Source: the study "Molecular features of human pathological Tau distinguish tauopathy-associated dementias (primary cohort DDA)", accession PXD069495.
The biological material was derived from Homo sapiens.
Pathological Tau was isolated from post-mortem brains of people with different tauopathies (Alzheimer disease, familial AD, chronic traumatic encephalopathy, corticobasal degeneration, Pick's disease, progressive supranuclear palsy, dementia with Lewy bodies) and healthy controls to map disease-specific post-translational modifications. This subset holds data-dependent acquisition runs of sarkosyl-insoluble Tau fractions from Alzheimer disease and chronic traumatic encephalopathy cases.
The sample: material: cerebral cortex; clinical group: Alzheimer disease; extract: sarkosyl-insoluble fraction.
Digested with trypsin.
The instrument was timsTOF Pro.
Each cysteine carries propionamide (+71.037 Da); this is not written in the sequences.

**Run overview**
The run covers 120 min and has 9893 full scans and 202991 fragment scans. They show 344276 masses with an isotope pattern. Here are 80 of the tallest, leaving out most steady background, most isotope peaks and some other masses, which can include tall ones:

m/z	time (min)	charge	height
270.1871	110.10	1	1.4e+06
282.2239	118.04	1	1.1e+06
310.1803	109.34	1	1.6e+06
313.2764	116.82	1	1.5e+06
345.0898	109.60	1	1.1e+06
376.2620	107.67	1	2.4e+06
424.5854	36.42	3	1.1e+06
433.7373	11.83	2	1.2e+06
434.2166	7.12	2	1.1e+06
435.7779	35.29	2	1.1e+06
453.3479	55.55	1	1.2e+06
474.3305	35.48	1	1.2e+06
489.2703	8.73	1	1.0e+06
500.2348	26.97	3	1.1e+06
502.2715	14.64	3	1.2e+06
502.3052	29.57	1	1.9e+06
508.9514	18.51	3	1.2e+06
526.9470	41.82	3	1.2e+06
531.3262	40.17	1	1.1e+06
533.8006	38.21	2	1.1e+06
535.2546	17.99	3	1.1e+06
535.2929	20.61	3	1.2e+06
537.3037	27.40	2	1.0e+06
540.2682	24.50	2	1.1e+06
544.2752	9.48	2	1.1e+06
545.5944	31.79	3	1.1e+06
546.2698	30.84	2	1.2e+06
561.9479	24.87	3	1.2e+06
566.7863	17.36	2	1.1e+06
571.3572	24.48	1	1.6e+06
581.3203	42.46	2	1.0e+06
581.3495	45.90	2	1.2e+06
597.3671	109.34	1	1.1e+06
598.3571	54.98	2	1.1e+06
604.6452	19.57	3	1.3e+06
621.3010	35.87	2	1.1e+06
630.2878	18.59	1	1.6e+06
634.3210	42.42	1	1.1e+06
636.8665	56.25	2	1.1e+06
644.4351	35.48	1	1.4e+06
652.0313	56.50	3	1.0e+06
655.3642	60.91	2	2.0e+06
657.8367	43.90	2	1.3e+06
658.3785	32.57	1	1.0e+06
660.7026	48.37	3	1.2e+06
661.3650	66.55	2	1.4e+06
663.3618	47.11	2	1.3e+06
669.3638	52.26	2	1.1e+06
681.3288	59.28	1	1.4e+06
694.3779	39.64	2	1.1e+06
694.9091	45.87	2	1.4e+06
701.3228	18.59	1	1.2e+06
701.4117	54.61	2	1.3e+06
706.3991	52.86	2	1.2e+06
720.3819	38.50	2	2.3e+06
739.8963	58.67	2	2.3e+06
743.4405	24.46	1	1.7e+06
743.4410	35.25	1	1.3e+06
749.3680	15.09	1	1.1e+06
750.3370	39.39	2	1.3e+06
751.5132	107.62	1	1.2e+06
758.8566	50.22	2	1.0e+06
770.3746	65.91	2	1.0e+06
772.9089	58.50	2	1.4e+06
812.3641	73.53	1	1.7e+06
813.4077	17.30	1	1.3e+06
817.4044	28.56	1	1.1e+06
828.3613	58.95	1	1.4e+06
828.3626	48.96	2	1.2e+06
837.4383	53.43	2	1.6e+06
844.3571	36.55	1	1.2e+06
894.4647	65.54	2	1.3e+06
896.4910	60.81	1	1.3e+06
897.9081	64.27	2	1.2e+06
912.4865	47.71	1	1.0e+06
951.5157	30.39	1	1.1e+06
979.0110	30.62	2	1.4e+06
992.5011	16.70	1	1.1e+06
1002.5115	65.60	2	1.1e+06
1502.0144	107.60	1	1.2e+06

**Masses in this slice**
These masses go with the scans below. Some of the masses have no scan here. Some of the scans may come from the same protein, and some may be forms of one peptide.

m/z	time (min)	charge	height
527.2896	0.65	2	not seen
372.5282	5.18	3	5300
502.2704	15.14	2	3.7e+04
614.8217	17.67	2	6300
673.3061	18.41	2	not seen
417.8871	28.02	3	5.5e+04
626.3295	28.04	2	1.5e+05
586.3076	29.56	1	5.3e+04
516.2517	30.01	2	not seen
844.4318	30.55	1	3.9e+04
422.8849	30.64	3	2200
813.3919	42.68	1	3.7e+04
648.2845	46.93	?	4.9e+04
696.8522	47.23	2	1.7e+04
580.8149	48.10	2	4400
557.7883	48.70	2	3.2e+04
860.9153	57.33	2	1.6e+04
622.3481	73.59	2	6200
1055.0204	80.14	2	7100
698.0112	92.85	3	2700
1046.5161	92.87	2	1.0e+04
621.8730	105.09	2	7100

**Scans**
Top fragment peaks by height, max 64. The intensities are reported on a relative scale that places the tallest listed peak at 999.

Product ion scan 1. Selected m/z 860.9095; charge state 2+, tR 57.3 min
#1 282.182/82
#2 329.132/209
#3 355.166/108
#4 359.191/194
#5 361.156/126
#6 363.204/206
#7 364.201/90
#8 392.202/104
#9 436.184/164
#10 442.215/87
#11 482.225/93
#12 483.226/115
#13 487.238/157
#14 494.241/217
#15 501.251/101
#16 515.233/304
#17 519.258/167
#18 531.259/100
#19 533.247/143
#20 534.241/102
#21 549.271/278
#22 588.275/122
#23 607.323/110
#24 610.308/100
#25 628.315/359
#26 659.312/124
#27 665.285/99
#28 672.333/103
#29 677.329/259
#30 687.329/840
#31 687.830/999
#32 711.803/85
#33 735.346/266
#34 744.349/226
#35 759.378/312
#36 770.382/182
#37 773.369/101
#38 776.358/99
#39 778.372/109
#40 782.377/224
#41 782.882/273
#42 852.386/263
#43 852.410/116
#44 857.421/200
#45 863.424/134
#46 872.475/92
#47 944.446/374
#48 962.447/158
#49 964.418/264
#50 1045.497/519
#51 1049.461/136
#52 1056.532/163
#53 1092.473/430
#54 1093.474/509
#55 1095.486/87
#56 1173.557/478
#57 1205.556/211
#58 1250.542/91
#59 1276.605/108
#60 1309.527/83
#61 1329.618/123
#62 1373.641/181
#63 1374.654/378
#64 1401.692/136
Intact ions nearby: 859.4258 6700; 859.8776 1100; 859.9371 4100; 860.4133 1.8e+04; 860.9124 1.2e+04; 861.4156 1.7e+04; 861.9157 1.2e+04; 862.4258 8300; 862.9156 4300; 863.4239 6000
Identified fragments: y3 = 359.191; y4-H2O = 515.233; y4 = 533.247; b6 = 672.333; b7 = 759.378; precursor-NH3 2+ = 852.386; y10 = 1049.461; y12 = 1309.527
Match: GLIQEMSGDASVCPDK (0.90)
Source protein: Semaphorin-4D (SEMA4D, Q92854)
Probably mixed in: SAYGGLQTSSYLMSTR (2+, m/z 861.42): b5 = 436.184; y4 = 494.241; b6 = 549.271; y5 = 607.323; b7 = 677.329; y6 = 770.382; b8 = 778.372; y7 = 857.421; y8 = 944.446; y9 = 1045.497; y10 = 1173.557

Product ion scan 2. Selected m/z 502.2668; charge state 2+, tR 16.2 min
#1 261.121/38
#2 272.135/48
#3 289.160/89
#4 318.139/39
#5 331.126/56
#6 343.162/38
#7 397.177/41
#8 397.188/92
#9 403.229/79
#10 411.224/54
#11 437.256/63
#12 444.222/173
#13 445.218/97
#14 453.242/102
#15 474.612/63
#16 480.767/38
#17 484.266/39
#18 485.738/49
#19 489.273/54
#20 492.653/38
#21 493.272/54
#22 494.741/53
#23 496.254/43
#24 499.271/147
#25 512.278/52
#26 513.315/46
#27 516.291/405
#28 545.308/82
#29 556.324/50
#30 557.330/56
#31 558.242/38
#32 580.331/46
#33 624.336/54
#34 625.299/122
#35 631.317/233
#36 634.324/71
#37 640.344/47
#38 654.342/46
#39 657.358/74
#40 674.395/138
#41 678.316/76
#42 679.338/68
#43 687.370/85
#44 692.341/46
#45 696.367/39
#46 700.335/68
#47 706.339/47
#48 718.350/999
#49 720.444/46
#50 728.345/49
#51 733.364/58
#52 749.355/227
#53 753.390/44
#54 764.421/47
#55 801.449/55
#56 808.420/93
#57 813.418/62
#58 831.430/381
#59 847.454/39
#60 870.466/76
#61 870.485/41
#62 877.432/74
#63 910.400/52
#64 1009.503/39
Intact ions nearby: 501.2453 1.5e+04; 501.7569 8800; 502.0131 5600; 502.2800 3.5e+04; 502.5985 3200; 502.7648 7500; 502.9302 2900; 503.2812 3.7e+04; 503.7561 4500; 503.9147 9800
Identified fragments: y2-NH3 = 272.135; y2 = 289.160; int(SDQ) = 331.126; int(DQV) = 343.162; y4-NH3 = 499.271; y4 = 516.291; y5 = 631.317; y6-H2O = 700.335; y6 = 718.350; y7-H2O = 813.418; y7 = 831.430
Match: ATLSDQVNR (0.99)
Source protein: Unconventional myosin-XVIIIa (MYO18A, Q92614)

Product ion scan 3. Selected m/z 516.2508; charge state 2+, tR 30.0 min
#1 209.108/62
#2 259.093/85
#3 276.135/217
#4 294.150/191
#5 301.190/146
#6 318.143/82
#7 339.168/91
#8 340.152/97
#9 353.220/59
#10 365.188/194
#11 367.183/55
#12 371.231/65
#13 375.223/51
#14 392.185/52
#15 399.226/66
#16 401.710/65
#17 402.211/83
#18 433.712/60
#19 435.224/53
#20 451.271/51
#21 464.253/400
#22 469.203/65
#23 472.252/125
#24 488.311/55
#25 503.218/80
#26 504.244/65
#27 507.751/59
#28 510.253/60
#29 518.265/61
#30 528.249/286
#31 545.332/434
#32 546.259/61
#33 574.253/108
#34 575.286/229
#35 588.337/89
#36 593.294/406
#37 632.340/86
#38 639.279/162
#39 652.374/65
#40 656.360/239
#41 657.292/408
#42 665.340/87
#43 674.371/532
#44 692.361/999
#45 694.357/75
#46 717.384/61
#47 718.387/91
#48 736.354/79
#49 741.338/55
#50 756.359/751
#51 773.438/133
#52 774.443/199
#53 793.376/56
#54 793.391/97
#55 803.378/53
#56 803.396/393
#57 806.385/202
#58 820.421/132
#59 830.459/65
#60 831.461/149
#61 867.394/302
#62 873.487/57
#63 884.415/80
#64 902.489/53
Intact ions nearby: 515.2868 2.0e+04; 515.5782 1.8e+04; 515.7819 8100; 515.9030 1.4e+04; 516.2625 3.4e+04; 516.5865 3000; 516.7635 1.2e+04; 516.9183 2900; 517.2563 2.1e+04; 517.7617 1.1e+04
Identified fragments: b2 = 276.135; y2 = 294.150; y3-CH4SO = 301.190; y3 = 365.188; int(VEY) = 392.185; y7-H2O 2+ = 433.712; y4-CH4SO = 464.253; b4 = 504.244; y4 = 528.249; y5-CH4SO = 593.294; y5-H2O = 639.279; y5 = 657.292; y6-CH4SO = 692.361; y6 = 756.359; y7-CH4SO = 820.421; y7-NH3 = 867.394; y7 = 884.415
Match: FQVEYAM(ox)K (0.99)
Source protein: Proteasome subunit alpha type-3 (PSMA3, P25788)

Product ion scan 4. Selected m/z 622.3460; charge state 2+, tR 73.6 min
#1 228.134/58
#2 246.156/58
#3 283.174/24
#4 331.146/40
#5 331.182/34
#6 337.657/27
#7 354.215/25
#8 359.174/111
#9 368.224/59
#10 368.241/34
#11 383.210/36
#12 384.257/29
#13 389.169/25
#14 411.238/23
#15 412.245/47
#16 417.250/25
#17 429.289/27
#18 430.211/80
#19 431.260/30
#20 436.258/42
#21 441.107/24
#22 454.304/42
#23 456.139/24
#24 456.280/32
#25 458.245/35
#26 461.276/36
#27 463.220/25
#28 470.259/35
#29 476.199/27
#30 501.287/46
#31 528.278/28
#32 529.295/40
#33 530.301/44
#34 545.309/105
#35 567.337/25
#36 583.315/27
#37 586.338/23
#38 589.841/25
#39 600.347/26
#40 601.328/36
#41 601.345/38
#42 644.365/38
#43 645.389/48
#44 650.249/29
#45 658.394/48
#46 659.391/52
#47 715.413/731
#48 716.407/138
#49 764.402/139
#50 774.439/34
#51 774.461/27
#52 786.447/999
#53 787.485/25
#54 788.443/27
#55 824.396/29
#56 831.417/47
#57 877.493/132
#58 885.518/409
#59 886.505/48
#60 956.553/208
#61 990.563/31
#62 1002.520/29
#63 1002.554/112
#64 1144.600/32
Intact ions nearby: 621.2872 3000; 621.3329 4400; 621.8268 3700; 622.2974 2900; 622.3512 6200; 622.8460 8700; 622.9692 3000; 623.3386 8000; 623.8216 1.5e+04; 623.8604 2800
Identified fragments: int(VAG) = 228.134; y2 = 246.156; a4 = 331.182; b4 = 359.174; b5 = 458.245; y5-NH3 = 528.278; y5 = 545.309; y6 = 658.394; y7 = 715.413; y8 = 786.447; y9 = 885.518; y10 = 956.553
Match: VGMAVAGLLADAR (0.99)
Source protein: Proteasome subunit alpha type-3 (PSMA3, P25788)

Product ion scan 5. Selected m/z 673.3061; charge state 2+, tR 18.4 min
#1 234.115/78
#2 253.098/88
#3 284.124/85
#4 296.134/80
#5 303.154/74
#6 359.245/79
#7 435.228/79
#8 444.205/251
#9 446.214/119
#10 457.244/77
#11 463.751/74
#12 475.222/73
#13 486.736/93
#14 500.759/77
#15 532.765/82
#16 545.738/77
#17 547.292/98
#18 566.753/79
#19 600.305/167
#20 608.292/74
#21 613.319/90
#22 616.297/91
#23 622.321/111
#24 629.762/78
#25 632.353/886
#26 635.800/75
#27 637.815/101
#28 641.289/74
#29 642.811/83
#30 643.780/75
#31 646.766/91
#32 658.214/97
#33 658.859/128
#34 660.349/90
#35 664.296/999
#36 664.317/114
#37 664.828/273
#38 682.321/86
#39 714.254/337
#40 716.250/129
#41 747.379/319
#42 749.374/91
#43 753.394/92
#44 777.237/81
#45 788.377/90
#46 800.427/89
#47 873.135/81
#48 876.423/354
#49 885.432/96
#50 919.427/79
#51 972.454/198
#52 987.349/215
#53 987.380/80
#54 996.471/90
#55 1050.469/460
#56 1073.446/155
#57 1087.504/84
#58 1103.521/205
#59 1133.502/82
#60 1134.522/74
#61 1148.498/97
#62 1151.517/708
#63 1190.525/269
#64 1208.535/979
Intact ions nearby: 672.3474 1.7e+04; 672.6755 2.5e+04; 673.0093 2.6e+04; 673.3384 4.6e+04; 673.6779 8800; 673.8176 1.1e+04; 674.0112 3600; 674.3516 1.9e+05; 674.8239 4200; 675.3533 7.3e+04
Identified fragments: b3 = 296.134; y3 = 359.245; y5 = 632.353; precursor-H2O 2+ = 664.296; b6 = 714.254; y6 = 747.379; y7 = 876.423; y8 = 1050.469; y9-H2O = 1133.502; y9 = 1151.517; y10-H2O = 1190.525; y10 = 1208.535
Match: HGTCEDCVLAR (0.99)
Source protein: Semaphorin-4D (SEMA4D, Q92854)

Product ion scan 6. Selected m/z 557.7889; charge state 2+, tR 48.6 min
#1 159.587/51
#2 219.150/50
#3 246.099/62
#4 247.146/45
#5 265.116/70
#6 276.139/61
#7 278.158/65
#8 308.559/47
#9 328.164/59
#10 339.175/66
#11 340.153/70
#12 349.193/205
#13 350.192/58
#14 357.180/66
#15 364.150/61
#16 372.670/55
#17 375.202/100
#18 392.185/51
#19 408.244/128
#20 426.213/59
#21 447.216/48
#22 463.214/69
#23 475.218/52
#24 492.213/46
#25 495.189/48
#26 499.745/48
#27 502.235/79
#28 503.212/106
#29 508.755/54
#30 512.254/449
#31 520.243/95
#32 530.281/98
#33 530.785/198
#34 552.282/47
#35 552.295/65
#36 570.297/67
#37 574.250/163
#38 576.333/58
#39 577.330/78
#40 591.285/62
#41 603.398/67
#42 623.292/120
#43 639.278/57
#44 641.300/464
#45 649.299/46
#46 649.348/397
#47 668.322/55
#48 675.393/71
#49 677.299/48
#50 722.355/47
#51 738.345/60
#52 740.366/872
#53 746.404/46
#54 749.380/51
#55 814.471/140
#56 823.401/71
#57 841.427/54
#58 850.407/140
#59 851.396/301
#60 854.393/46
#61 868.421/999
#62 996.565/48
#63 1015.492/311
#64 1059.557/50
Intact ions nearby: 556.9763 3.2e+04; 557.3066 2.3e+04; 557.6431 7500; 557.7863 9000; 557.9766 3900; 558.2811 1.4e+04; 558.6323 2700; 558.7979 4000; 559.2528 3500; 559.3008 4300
Identified fragments: a2 = 219.150; b2 = 247.146; y2 = 278.158; y3 = 349.193; int(QVE) = 357.180; int(EYA) = 364.150; b3 = 375.202; int(VEY) = 392.185; int(EYAM) = 495.189; y8-NH3 2+ = 499.745; y4 = 512.254; int(QVEY) = 520.243; y5-H2O = 623.292; y5 = 641.300; y6-H2O = 722.355; y6 = 740.366; y7-H2O = 850.407; y7-NH3 = 851.396; y7 = 868.421; y8 = 1015.492
Match: VFQVEYAMK (0.99)
Source protein: Proteasome subunit alpha type-3 (PSMA3, P25788)

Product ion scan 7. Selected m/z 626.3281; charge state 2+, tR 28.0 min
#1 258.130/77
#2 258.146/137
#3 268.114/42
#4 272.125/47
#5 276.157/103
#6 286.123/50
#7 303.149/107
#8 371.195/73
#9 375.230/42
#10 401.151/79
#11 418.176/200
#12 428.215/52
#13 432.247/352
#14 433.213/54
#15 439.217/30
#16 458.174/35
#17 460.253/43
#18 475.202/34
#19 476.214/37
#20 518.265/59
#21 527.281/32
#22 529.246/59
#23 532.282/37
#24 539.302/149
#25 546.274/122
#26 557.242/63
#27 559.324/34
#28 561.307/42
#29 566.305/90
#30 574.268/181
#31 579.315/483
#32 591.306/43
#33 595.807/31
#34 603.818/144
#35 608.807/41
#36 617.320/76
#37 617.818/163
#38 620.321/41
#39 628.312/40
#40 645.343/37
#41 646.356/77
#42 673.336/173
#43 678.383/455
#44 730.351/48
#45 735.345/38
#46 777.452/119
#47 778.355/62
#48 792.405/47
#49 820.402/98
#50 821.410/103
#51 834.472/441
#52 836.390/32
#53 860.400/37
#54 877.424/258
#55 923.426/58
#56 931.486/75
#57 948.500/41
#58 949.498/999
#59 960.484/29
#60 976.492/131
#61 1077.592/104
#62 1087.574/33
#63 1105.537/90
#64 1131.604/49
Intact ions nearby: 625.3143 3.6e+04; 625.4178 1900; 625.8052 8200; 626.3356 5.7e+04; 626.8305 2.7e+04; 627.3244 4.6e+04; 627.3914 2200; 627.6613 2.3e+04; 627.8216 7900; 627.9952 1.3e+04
Identified fragments: y2-H2O = 258.146; int(DGV) = 272.125; y2 = 276.157; b2-NH3 = 286.123; b2 = 303.149; int(DGVV) = 371.195; y3 = 375.230; b3-NH3 = 401.151; b3 = 418.176; y4 = 432.247; int(FGVE) = 433.213; b8 2+ = 439.217; b4-NH3 = 458.174; b4 = 475.202; y10 2+ = 539.302; a5 = 546.274; b5-NH3 = 557.242; y5-H2O = 561.307; b5 = 574.268; y5 = 579.315; precursor-H2O 2+ = 617.320; precursor-NH3 2+ = 617.818; a6 = 645.343; b6 = 673.336; y6 = 678.383; y7 = 777.452; a7 = 792.405; b7 = 820.402; b7 iso1 = 821.410; y8 = 834.472; b8-NH3 = 860.400; b8 = 877.424; y9-H2O = 931.486; a9 = 948.500; y9 = 949.498; b9 = 976.492; y10 = 1077.592; b10 = 1105.537
Match: CKDGVVFGVEK (0.99)
Source protein: Proteasome subunit alpha type-3 (PSMA3, P25788)

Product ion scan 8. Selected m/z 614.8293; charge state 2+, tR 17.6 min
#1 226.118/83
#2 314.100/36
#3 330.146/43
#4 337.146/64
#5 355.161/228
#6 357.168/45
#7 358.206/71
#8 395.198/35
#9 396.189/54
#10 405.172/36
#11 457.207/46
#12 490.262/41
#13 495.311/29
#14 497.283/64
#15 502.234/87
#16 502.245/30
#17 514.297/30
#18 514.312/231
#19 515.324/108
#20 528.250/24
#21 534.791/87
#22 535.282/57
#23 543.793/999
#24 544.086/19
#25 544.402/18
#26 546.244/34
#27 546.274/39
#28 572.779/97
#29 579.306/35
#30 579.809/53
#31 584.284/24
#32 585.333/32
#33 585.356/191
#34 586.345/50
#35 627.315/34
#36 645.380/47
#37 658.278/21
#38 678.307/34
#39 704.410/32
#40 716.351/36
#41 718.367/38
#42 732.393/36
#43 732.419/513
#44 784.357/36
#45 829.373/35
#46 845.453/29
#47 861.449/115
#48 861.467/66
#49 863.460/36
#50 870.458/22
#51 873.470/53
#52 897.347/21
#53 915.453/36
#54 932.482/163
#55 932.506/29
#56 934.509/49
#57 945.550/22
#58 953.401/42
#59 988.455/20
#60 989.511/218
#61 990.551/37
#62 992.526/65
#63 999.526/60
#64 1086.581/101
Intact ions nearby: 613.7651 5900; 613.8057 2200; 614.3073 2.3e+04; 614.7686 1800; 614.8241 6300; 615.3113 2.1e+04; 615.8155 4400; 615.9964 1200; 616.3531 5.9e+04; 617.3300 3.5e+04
Identified fragments: y6-NH3 2+ = 358.206; y4-NH3 = 497.283; int(PGAEF) = 502.234; y4 = 514.312; y10-H2O 2+ = 534.791; y10-NH3 2+ = 535.282; y10 2+ = 543.793; y11 2+ = 579.306; y5 = 585.356; y6 = 732.419; y7 = 861.467; y8 = 932.506; y9 = 989.511; y10 = 1086.581
Match: AAPGAEFAPNKR (0.99)
Source protein: Non-POU domain-containing octamer-binding protein (NONO, Q15233)

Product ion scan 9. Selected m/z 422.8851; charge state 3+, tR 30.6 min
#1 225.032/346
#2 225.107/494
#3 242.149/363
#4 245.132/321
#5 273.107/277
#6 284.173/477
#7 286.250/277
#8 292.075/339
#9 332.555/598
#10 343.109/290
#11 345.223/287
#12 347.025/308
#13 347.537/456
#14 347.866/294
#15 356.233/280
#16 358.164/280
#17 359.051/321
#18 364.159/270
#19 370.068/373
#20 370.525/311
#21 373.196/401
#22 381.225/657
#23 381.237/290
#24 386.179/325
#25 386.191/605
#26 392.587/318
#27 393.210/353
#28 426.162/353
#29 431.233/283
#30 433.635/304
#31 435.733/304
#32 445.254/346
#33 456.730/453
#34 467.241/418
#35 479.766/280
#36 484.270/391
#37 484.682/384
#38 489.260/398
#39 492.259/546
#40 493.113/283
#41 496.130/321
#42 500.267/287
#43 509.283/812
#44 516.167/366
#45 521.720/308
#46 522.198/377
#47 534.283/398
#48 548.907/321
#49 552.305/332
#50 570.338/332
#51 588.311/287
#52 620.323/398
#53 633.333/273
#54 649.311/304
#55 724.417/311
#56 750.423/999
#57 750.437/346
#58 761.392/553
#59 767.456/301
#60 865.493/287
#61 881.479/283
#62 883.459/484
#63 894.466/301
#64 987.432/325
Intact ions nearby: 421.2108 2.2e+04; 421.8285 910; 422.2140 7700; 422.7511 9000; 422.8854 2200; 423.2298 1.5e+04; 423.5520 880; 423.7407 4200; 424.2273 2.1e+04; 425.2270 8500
Identified fragments: y2 = 284.173; y3 = 381.225; b3 = 386.179; y4-NH3 = 492.259; y4 = 509.283; y8 2+ = 534.283; y5-NH3 = 620.323; y6 = 750.423; y7 = 881.479
Match: AQWMIQQPHK (0.99)
Source protein: Adenosine kinase (ADK, P55263)

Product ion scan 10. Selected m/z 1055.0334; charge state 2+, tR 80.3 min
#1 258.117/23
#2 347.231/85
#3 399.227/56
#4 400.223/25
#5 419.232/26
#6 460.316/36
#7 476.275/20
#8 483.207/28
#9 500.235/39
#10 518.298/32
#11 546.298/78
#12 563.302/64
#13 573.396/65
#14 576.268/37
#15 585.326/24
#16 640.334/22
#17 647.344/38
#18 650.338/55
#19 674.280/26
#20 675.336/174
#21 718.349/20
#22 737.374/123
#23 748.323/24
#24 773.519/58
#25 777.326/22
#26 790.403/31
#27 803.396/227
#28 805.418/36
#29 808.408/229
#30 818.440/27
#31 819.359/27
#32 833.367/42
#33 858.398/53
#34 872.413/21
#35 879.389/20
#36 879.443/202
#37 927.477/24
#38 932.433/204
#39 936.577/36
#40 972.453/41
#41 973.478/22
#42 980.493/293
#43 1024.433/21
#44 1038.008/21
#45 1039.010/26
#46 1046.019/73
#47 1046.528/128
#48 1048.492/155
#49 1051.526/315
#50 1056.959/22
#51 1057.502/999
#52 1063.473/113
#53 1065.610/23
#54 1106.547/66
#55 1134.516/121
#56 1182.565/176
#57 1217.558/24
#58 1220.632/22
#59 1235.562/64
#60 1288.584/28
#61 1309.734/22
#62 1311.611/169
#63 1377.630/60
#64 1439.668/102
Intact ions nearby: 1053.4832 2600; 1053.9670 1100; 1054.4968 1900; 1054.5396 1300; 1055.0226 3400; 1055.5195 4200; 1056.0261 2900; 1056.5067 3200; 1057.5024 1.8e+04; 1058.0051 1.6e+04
Identified fragments: y3 = 347.231; y4 = 460.316; b4-NH3 = 483.207; b4 = 500.235; y5 = 573.396; b5 = 674.280; y7 = 773.519; y13 2+ = 805.418; y8 = 936.577; precursor-H2O 2+ = 1046.019; precursor-NH3 2+ = 1046.528; y9 = 1065.610
Match: QEIECQNQEYSLLLSIK (0.90)
Source protein: Keratin, type I cytoskeletal 9 (KRT9, P35527) (or a close relative), a common contaminant

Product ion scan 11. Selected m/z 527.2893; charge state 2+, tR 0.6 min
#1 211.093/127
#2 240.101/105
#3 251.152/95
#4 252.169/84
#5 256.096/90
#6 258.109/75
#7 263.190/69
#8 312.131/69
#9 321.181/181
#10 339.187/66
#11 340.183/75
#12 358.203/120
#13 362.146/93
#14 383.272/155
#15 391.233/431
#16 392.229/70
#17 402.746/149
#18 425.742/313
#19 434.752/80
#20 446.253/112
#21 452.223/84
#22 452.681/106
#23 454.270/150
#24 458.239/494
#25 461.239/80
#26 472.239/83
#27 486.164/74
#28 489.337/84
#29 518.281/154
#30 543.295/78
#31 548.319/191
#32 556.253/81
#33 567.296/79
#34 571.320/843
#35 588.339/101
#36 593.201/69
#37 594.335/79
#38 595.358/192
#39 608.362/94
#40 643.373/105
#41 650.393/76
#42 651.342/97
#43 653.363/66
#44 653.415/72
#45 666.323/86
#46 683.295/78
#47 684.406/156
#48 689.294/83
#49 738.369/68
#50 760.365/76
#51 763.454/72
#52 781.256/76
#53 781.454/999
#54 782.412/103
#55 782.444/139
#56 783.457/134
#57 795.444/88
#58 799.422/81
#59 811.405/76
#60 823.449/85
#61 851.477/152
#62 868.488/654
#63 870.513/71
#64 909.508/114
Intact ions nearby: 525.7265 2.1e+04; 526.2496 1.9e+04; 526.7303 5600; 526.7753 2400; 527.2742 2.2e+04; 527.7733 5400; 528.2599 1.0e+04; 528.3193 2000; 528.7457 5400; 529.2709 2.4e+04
Identified fragments: int(LH) = 251.152; b3-NH3 = 256.096; int(HSS) = 312.131; y3 = 321.181; b7-H2O 2+ = 358.203; y7 2+ = 391.233; y8-H2O 2+ = 425.742; y8 2+ = 434.752; y4 = 458.239; precursor-H2O 2+ = 518.281; int(PLLHS) = 548.319; y5 = 571.320; y6 = 684.406; y7-H2O = 763.454; y7 = 781.454; y8-NH3 = 851.477; y8 = 868.488
Match: GQSPLLHSSK (0.99)
Source protein: Unconventional myosin-XVIIIa (MYO18A, Q92614)

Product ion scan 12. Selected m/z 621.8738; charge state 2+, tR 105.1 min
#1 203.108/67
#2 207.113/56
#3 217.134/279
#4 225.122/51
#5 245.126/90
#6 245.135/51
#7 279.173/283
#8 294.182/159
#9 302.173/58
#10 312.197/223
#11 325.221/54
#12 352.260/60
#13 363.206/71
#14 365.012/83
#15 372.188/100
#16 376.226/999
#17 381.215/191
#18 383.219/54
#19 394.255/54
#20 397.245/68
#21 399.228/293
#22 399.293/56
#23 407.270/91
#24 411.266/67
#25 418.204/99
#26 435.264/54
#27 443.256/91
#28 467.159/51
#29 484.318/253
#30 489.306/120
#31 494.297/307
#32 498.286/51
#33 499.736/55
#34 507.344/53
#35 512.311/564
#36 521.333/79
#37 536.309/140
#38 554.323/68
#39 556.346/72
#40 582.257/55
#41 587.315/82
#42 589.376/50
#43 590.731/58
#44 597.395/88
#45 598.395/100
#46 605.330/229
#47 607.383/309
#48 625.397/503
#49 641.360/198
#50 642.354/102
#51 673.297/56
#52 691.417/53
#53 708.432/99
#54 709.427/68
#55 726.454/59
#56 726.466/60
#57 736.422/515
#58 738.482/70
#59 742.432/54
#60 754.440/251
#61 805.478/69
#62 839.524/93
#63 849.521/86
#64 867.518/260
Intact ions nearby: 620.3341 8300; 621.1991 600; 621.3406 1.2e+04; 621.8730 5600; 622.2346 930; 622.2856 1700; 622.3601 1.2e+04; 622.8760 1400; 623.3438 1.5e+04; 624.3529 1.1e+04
Identified fragments: b2-H2O = 225.122; y2 = 279.173; int(LTS) = 302.173; a3 = 312.197; y3 = 376.226; int(PLTS) = 399.228; int(SLLP) = 411.266; b4-H2O = 435.264; y4 = 489.306; int(PLTSL) = 512.311; b5-H2O = 536.309; b5 = 554.323; int(PLTSLL) = 625.397; b6 = 641.360; b7-H2O = 736.422; b7 = 754.440; a8 = 839.524; b8-H2O = 849.521; b8 = 867.518
Match: ELPLTSLLPFL (0.99)
Source protein: C2 calcium-dependent domain-containing protein 4C (C2CD4C, Q8TF44)

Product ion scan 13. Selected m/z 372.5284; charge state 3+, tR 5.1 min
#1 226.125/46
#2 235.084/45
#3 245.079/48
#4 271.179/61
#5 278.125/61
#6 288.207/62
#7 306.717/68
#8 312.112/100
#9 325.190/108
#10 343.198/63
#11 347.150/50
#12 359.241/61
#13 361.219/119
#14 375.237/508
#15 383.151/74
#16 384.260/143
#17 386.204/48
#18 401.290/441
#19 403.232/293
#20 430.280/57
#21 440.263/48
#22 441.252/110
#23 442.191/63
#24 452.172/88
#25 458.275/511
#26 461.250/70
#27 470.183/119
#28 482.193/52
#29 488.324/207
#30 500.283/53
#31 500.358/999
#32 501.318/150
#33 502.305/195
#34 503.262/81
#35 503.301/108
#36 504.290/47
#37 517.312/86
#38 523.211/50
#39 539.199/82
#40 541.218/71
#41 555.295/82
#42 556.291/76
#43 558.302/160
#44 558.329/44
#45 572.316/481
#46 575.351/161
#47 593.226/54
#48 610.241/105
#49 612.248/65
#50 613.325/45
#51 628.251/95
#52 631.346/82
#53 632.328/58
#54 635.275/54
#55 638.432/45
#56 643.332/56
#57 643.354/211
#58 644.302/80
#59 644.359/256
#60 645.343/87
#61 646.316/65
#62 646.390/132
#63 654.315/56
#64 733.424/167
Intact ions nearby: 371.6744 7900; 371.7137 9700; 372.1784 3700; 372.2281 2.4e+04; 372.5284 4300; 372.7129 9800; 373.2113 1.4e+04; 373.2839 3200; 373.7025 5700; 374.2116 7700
Identified fragments: y3 = 375.237; b3 = 383.151; a4 = 442.191; b4-H2O = 452.172; b4 = 470.183; y4 = 488.324; b5-H2O = 523.211; b5 = 541.218; y5-NH3 = 558.329; y5 = 575.351; b6-H2O = 610.241; b6 = 628.251; y6 = 646.390; y7 = 733.424
Match: ACHSASLTVR (0.99)
Source protein: Non-POU domain-containing octamer-binding protein (NONO, Q15233)

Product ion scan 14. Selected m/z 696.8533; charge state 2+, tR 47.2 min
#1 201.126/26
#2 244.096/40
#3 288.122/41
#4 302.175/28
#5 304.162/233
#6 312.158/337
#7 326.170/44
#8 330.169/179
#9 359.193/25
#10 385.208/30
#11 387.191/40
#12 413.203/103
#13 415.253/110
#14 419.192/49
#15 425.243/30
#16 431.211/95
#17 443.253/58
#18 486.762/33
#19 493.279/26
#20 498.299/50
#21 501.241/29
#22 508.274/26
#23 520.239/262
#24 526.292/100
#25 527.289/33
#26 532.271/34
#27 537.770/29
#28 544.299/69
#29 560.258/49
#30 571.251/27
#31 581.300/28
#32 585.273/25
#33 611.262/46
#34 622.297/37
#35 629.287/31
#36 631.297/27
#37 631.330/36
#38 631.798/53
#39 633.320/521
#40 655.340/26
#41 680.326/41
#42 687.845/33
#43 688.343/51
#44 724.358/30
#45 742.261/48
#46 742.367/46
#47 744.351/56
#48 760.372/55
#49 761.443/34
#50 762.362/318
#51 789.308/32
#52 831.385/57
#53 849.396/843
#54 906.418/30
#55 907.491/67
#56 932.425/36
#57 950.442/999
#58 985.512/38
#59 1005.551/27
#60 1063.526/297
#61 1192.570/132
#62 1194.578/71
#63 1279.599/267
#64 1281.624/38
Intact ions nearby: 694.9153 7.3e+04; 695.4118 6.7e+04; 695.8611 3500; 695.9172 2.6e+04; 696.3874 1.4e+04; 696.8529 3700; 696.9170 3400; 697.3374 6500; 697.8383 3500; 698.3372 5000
Identified fragments: b2 = 201.126; a3 = 302.175; y2 = 304.162; b3-H2O = 312.158; b3 = 330.169; a4 = 415.253; y3 = 419.192; b4-H2O = 425.243; int(SELT) = 431.211; b4 = 443.253; y4 = 520.239; b5-H2O = 526.292; y9 2+ = 532.271; b5 = 544.299; y11-H2O 2+ = 631.297; b6 = 631.330; y5 = 633.320; precursor-H2O 2+ = 687.845; precursor-H2O 2+ iso1 = 688.343; b7-H2O = 742.367; y6-H2O = 744.351; b7 = 760.372; y6 = 762.362; y7-H2O = 831.385; y7 = 849.396; y8-H2O = 932.425; y8 = 950.442; y9 = 1063.526; y10 = 1192.570; y11 = 1279.599
Match: ISELTSELTDER (0.99)
Source protein: Unconventional myosin-XVIIIa (MYO18A, Q92614)

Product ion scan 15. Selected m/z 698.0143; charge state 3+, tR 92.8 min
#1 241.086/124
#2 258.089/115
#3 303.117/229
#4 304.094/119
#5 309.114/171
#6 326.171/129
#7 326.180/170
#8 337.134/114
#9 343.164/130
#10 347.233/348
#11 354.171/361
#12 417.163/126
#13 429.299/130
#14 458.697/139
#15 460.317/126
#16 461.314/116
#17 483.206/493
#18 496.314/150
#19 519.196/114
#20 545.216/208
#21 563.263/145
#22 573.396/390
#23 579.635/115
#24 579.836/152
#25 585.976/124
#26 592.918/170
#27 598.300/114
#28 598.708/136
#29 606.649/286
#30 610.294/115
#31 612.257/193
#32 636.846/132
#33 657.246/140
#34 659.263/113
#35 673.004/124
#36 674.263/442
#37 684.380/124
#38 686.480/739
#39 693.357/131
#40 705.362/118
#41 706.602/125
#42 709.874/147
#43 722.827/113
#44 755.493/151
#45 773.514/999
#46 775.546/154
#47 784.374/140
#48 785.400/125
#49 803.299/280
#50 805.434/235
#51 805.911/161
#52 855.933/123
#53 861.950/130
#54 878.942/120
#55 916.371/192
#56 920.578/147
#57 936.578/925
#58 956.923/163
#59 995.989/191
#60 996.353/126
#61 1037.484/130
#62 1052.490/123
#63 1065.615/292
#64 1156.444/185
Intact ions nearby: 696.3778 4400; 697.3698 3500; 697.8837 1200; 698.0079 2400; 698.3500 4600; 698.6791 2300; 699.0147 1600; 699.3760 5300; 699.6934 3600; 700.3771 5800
Against scan 10, the neutral mass is about 17.03 Da lighter. Recurring here: scan 10's y3, y4, y5, y7, y8 and y9. Moved by the same mass: that scan's b4 to 483.206, b5 to 657.246.
Identified fragments: b2 = 241.086; int(EC) = 304.094; a3 = 326.171; b3-NH3 = 337.134; y3 = 347.233; b3 = 354.171; y4 = 460.317; b4 = 483.206; int(CQNQ) = 545.216; y5 = 573.396; b5 = 657.246; y6 = 686.480; y12-NH3 2+ = 709.874; y7-H2O = 755.493; y7 = 773.514; y8 = 936.578; y9 = 1065.615; b9 = 1156.444
Match: (pyro)-QEIECQNQEYSLLLSIK (0.99)
Source protein: Keratin, type I cytoskeletal 9 (KRT9, P35527) (or a close relative), a common contaminant

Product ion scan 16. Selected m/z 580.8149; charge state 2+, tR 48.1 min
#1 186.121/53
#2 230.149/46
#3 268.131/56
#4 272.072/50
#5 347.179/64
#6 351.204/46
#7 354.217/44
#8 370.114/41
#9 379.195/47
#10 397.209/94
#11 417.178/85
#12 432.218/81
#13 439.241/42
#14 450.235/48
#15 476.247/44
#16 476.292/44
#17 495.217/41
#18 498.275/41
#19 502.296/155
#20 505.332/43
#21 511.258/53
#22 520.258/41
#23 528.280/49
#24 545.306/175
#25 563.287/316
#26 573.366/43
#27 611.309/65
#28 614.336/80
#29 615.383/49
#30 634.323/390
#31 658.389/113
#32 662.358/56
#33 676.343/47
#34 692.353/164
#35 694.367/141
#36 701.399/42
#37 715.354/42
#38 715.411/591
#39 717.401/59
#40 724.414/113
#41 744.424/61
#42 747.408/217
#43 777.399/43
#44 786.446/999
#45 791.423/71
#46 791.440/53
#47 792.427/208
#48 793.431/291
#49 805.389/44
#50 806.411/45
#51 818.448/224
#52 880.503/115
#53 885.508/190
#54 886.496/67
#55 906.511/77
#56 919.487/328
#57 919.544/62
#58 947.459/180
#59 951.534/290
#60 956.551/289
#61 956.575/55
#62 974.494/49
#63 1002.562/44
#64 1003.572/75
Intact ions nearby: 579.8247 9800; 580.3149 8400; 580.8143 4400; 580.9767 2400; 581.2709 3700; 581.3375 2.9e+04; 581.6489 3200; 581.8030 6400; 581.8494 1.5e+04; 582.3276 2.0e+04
Against scan 4, this peptide measures about 83.06 Da lighter. Shared peaks include that scan's y5, y6, y7, y8, y9 and y10.
Identified fragments: y4 = 432.218; y5-NH3 = 528.280; y5 = 545.306; y6 = 658.389; y7 = 715.411; y8 = 786.446; y9 = 885.508; y10 = 956.551
Match: GM(ox)AVAGLLADAR (0.99)
Source protein: Proteasome subunit alpha type-3 (PSMA3, P25788)

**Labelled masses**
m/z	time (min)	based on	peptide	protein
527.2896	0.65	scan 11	GQSPLLHSSK	MYO18A
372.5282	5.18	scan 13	ACHSASLTVR	NONO
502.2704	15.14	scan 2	ATLSDQVNR	MYO18A
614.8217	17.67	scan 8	AAPGAEFAPNKR	NONO
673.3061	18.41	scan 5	HGTCEDCVLAR	SEMA4D
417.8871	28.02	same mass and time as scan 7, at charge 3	CKDGVVFGVEK	PSMA3
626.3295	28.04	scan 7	CKDGVVFGVEK	PSMA3
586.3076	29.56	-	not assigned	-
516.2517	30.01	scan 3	FQVEYAM(ox)K	PSMA3
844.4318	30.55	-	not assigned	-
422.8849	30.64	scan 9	AQWMIQQPHK	ADK
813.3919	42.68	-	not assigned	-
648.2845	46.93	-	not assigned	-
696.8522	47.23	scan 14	ISELTSELTDER	MYO18A
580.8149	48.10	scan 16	GM(ox)AVAGLLADAR	PSMA3
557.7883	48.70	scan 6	VFQVEYAMK	PSMA3
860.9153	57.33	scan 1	GLIQEMSGDASVCPDK	SEMA4D
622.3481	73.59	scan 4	VGMAVAGLLADAR	PSMA3
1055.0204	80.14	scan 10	QEIECQNQEYSLLLSIK	KRT9 (or a close relative), a contaminant
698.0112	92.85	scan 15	(pyro)-QEIECQNQEYSLLLSIK	KRT9 (or a close relative), a contaminant
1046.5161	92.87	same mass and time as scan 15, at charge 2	(pyro)-QEIECQNQEYSLLLSIK	KRT9 (or a close relative), a contaminant
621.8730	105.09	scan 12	ELPLTSLLPFL	C2CD4C

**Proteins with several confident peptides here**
- Scans 1 and 5: 2 peptides of Semaphorin-4D (SEMA4D, Q92854). These scans cover residues 506-516 and 541-556 of its 862 residues.
- Scans 2, 11 and 14: 3 peptides of Unconventional myosin-XVIIIa (MYO18A, Q92614). These scans cover residues 914-923, 1291-1302 and 1637-1645 of its 2054 residues.
- Scans 3, 4, 6, 7 and 16: 5 peptides of Proteasome subunit alpha type-3 (PSMA3, P25788). These scans cover residues 21-29, 42-52 and 74-86 of its 255 residues.
- Scans 8 and 13: 2 peptides of Non-POU domain-containing octamer-binding protein (NONO, Q15233). These scans cover residues 144-153 and 457-468 of its 471 residues.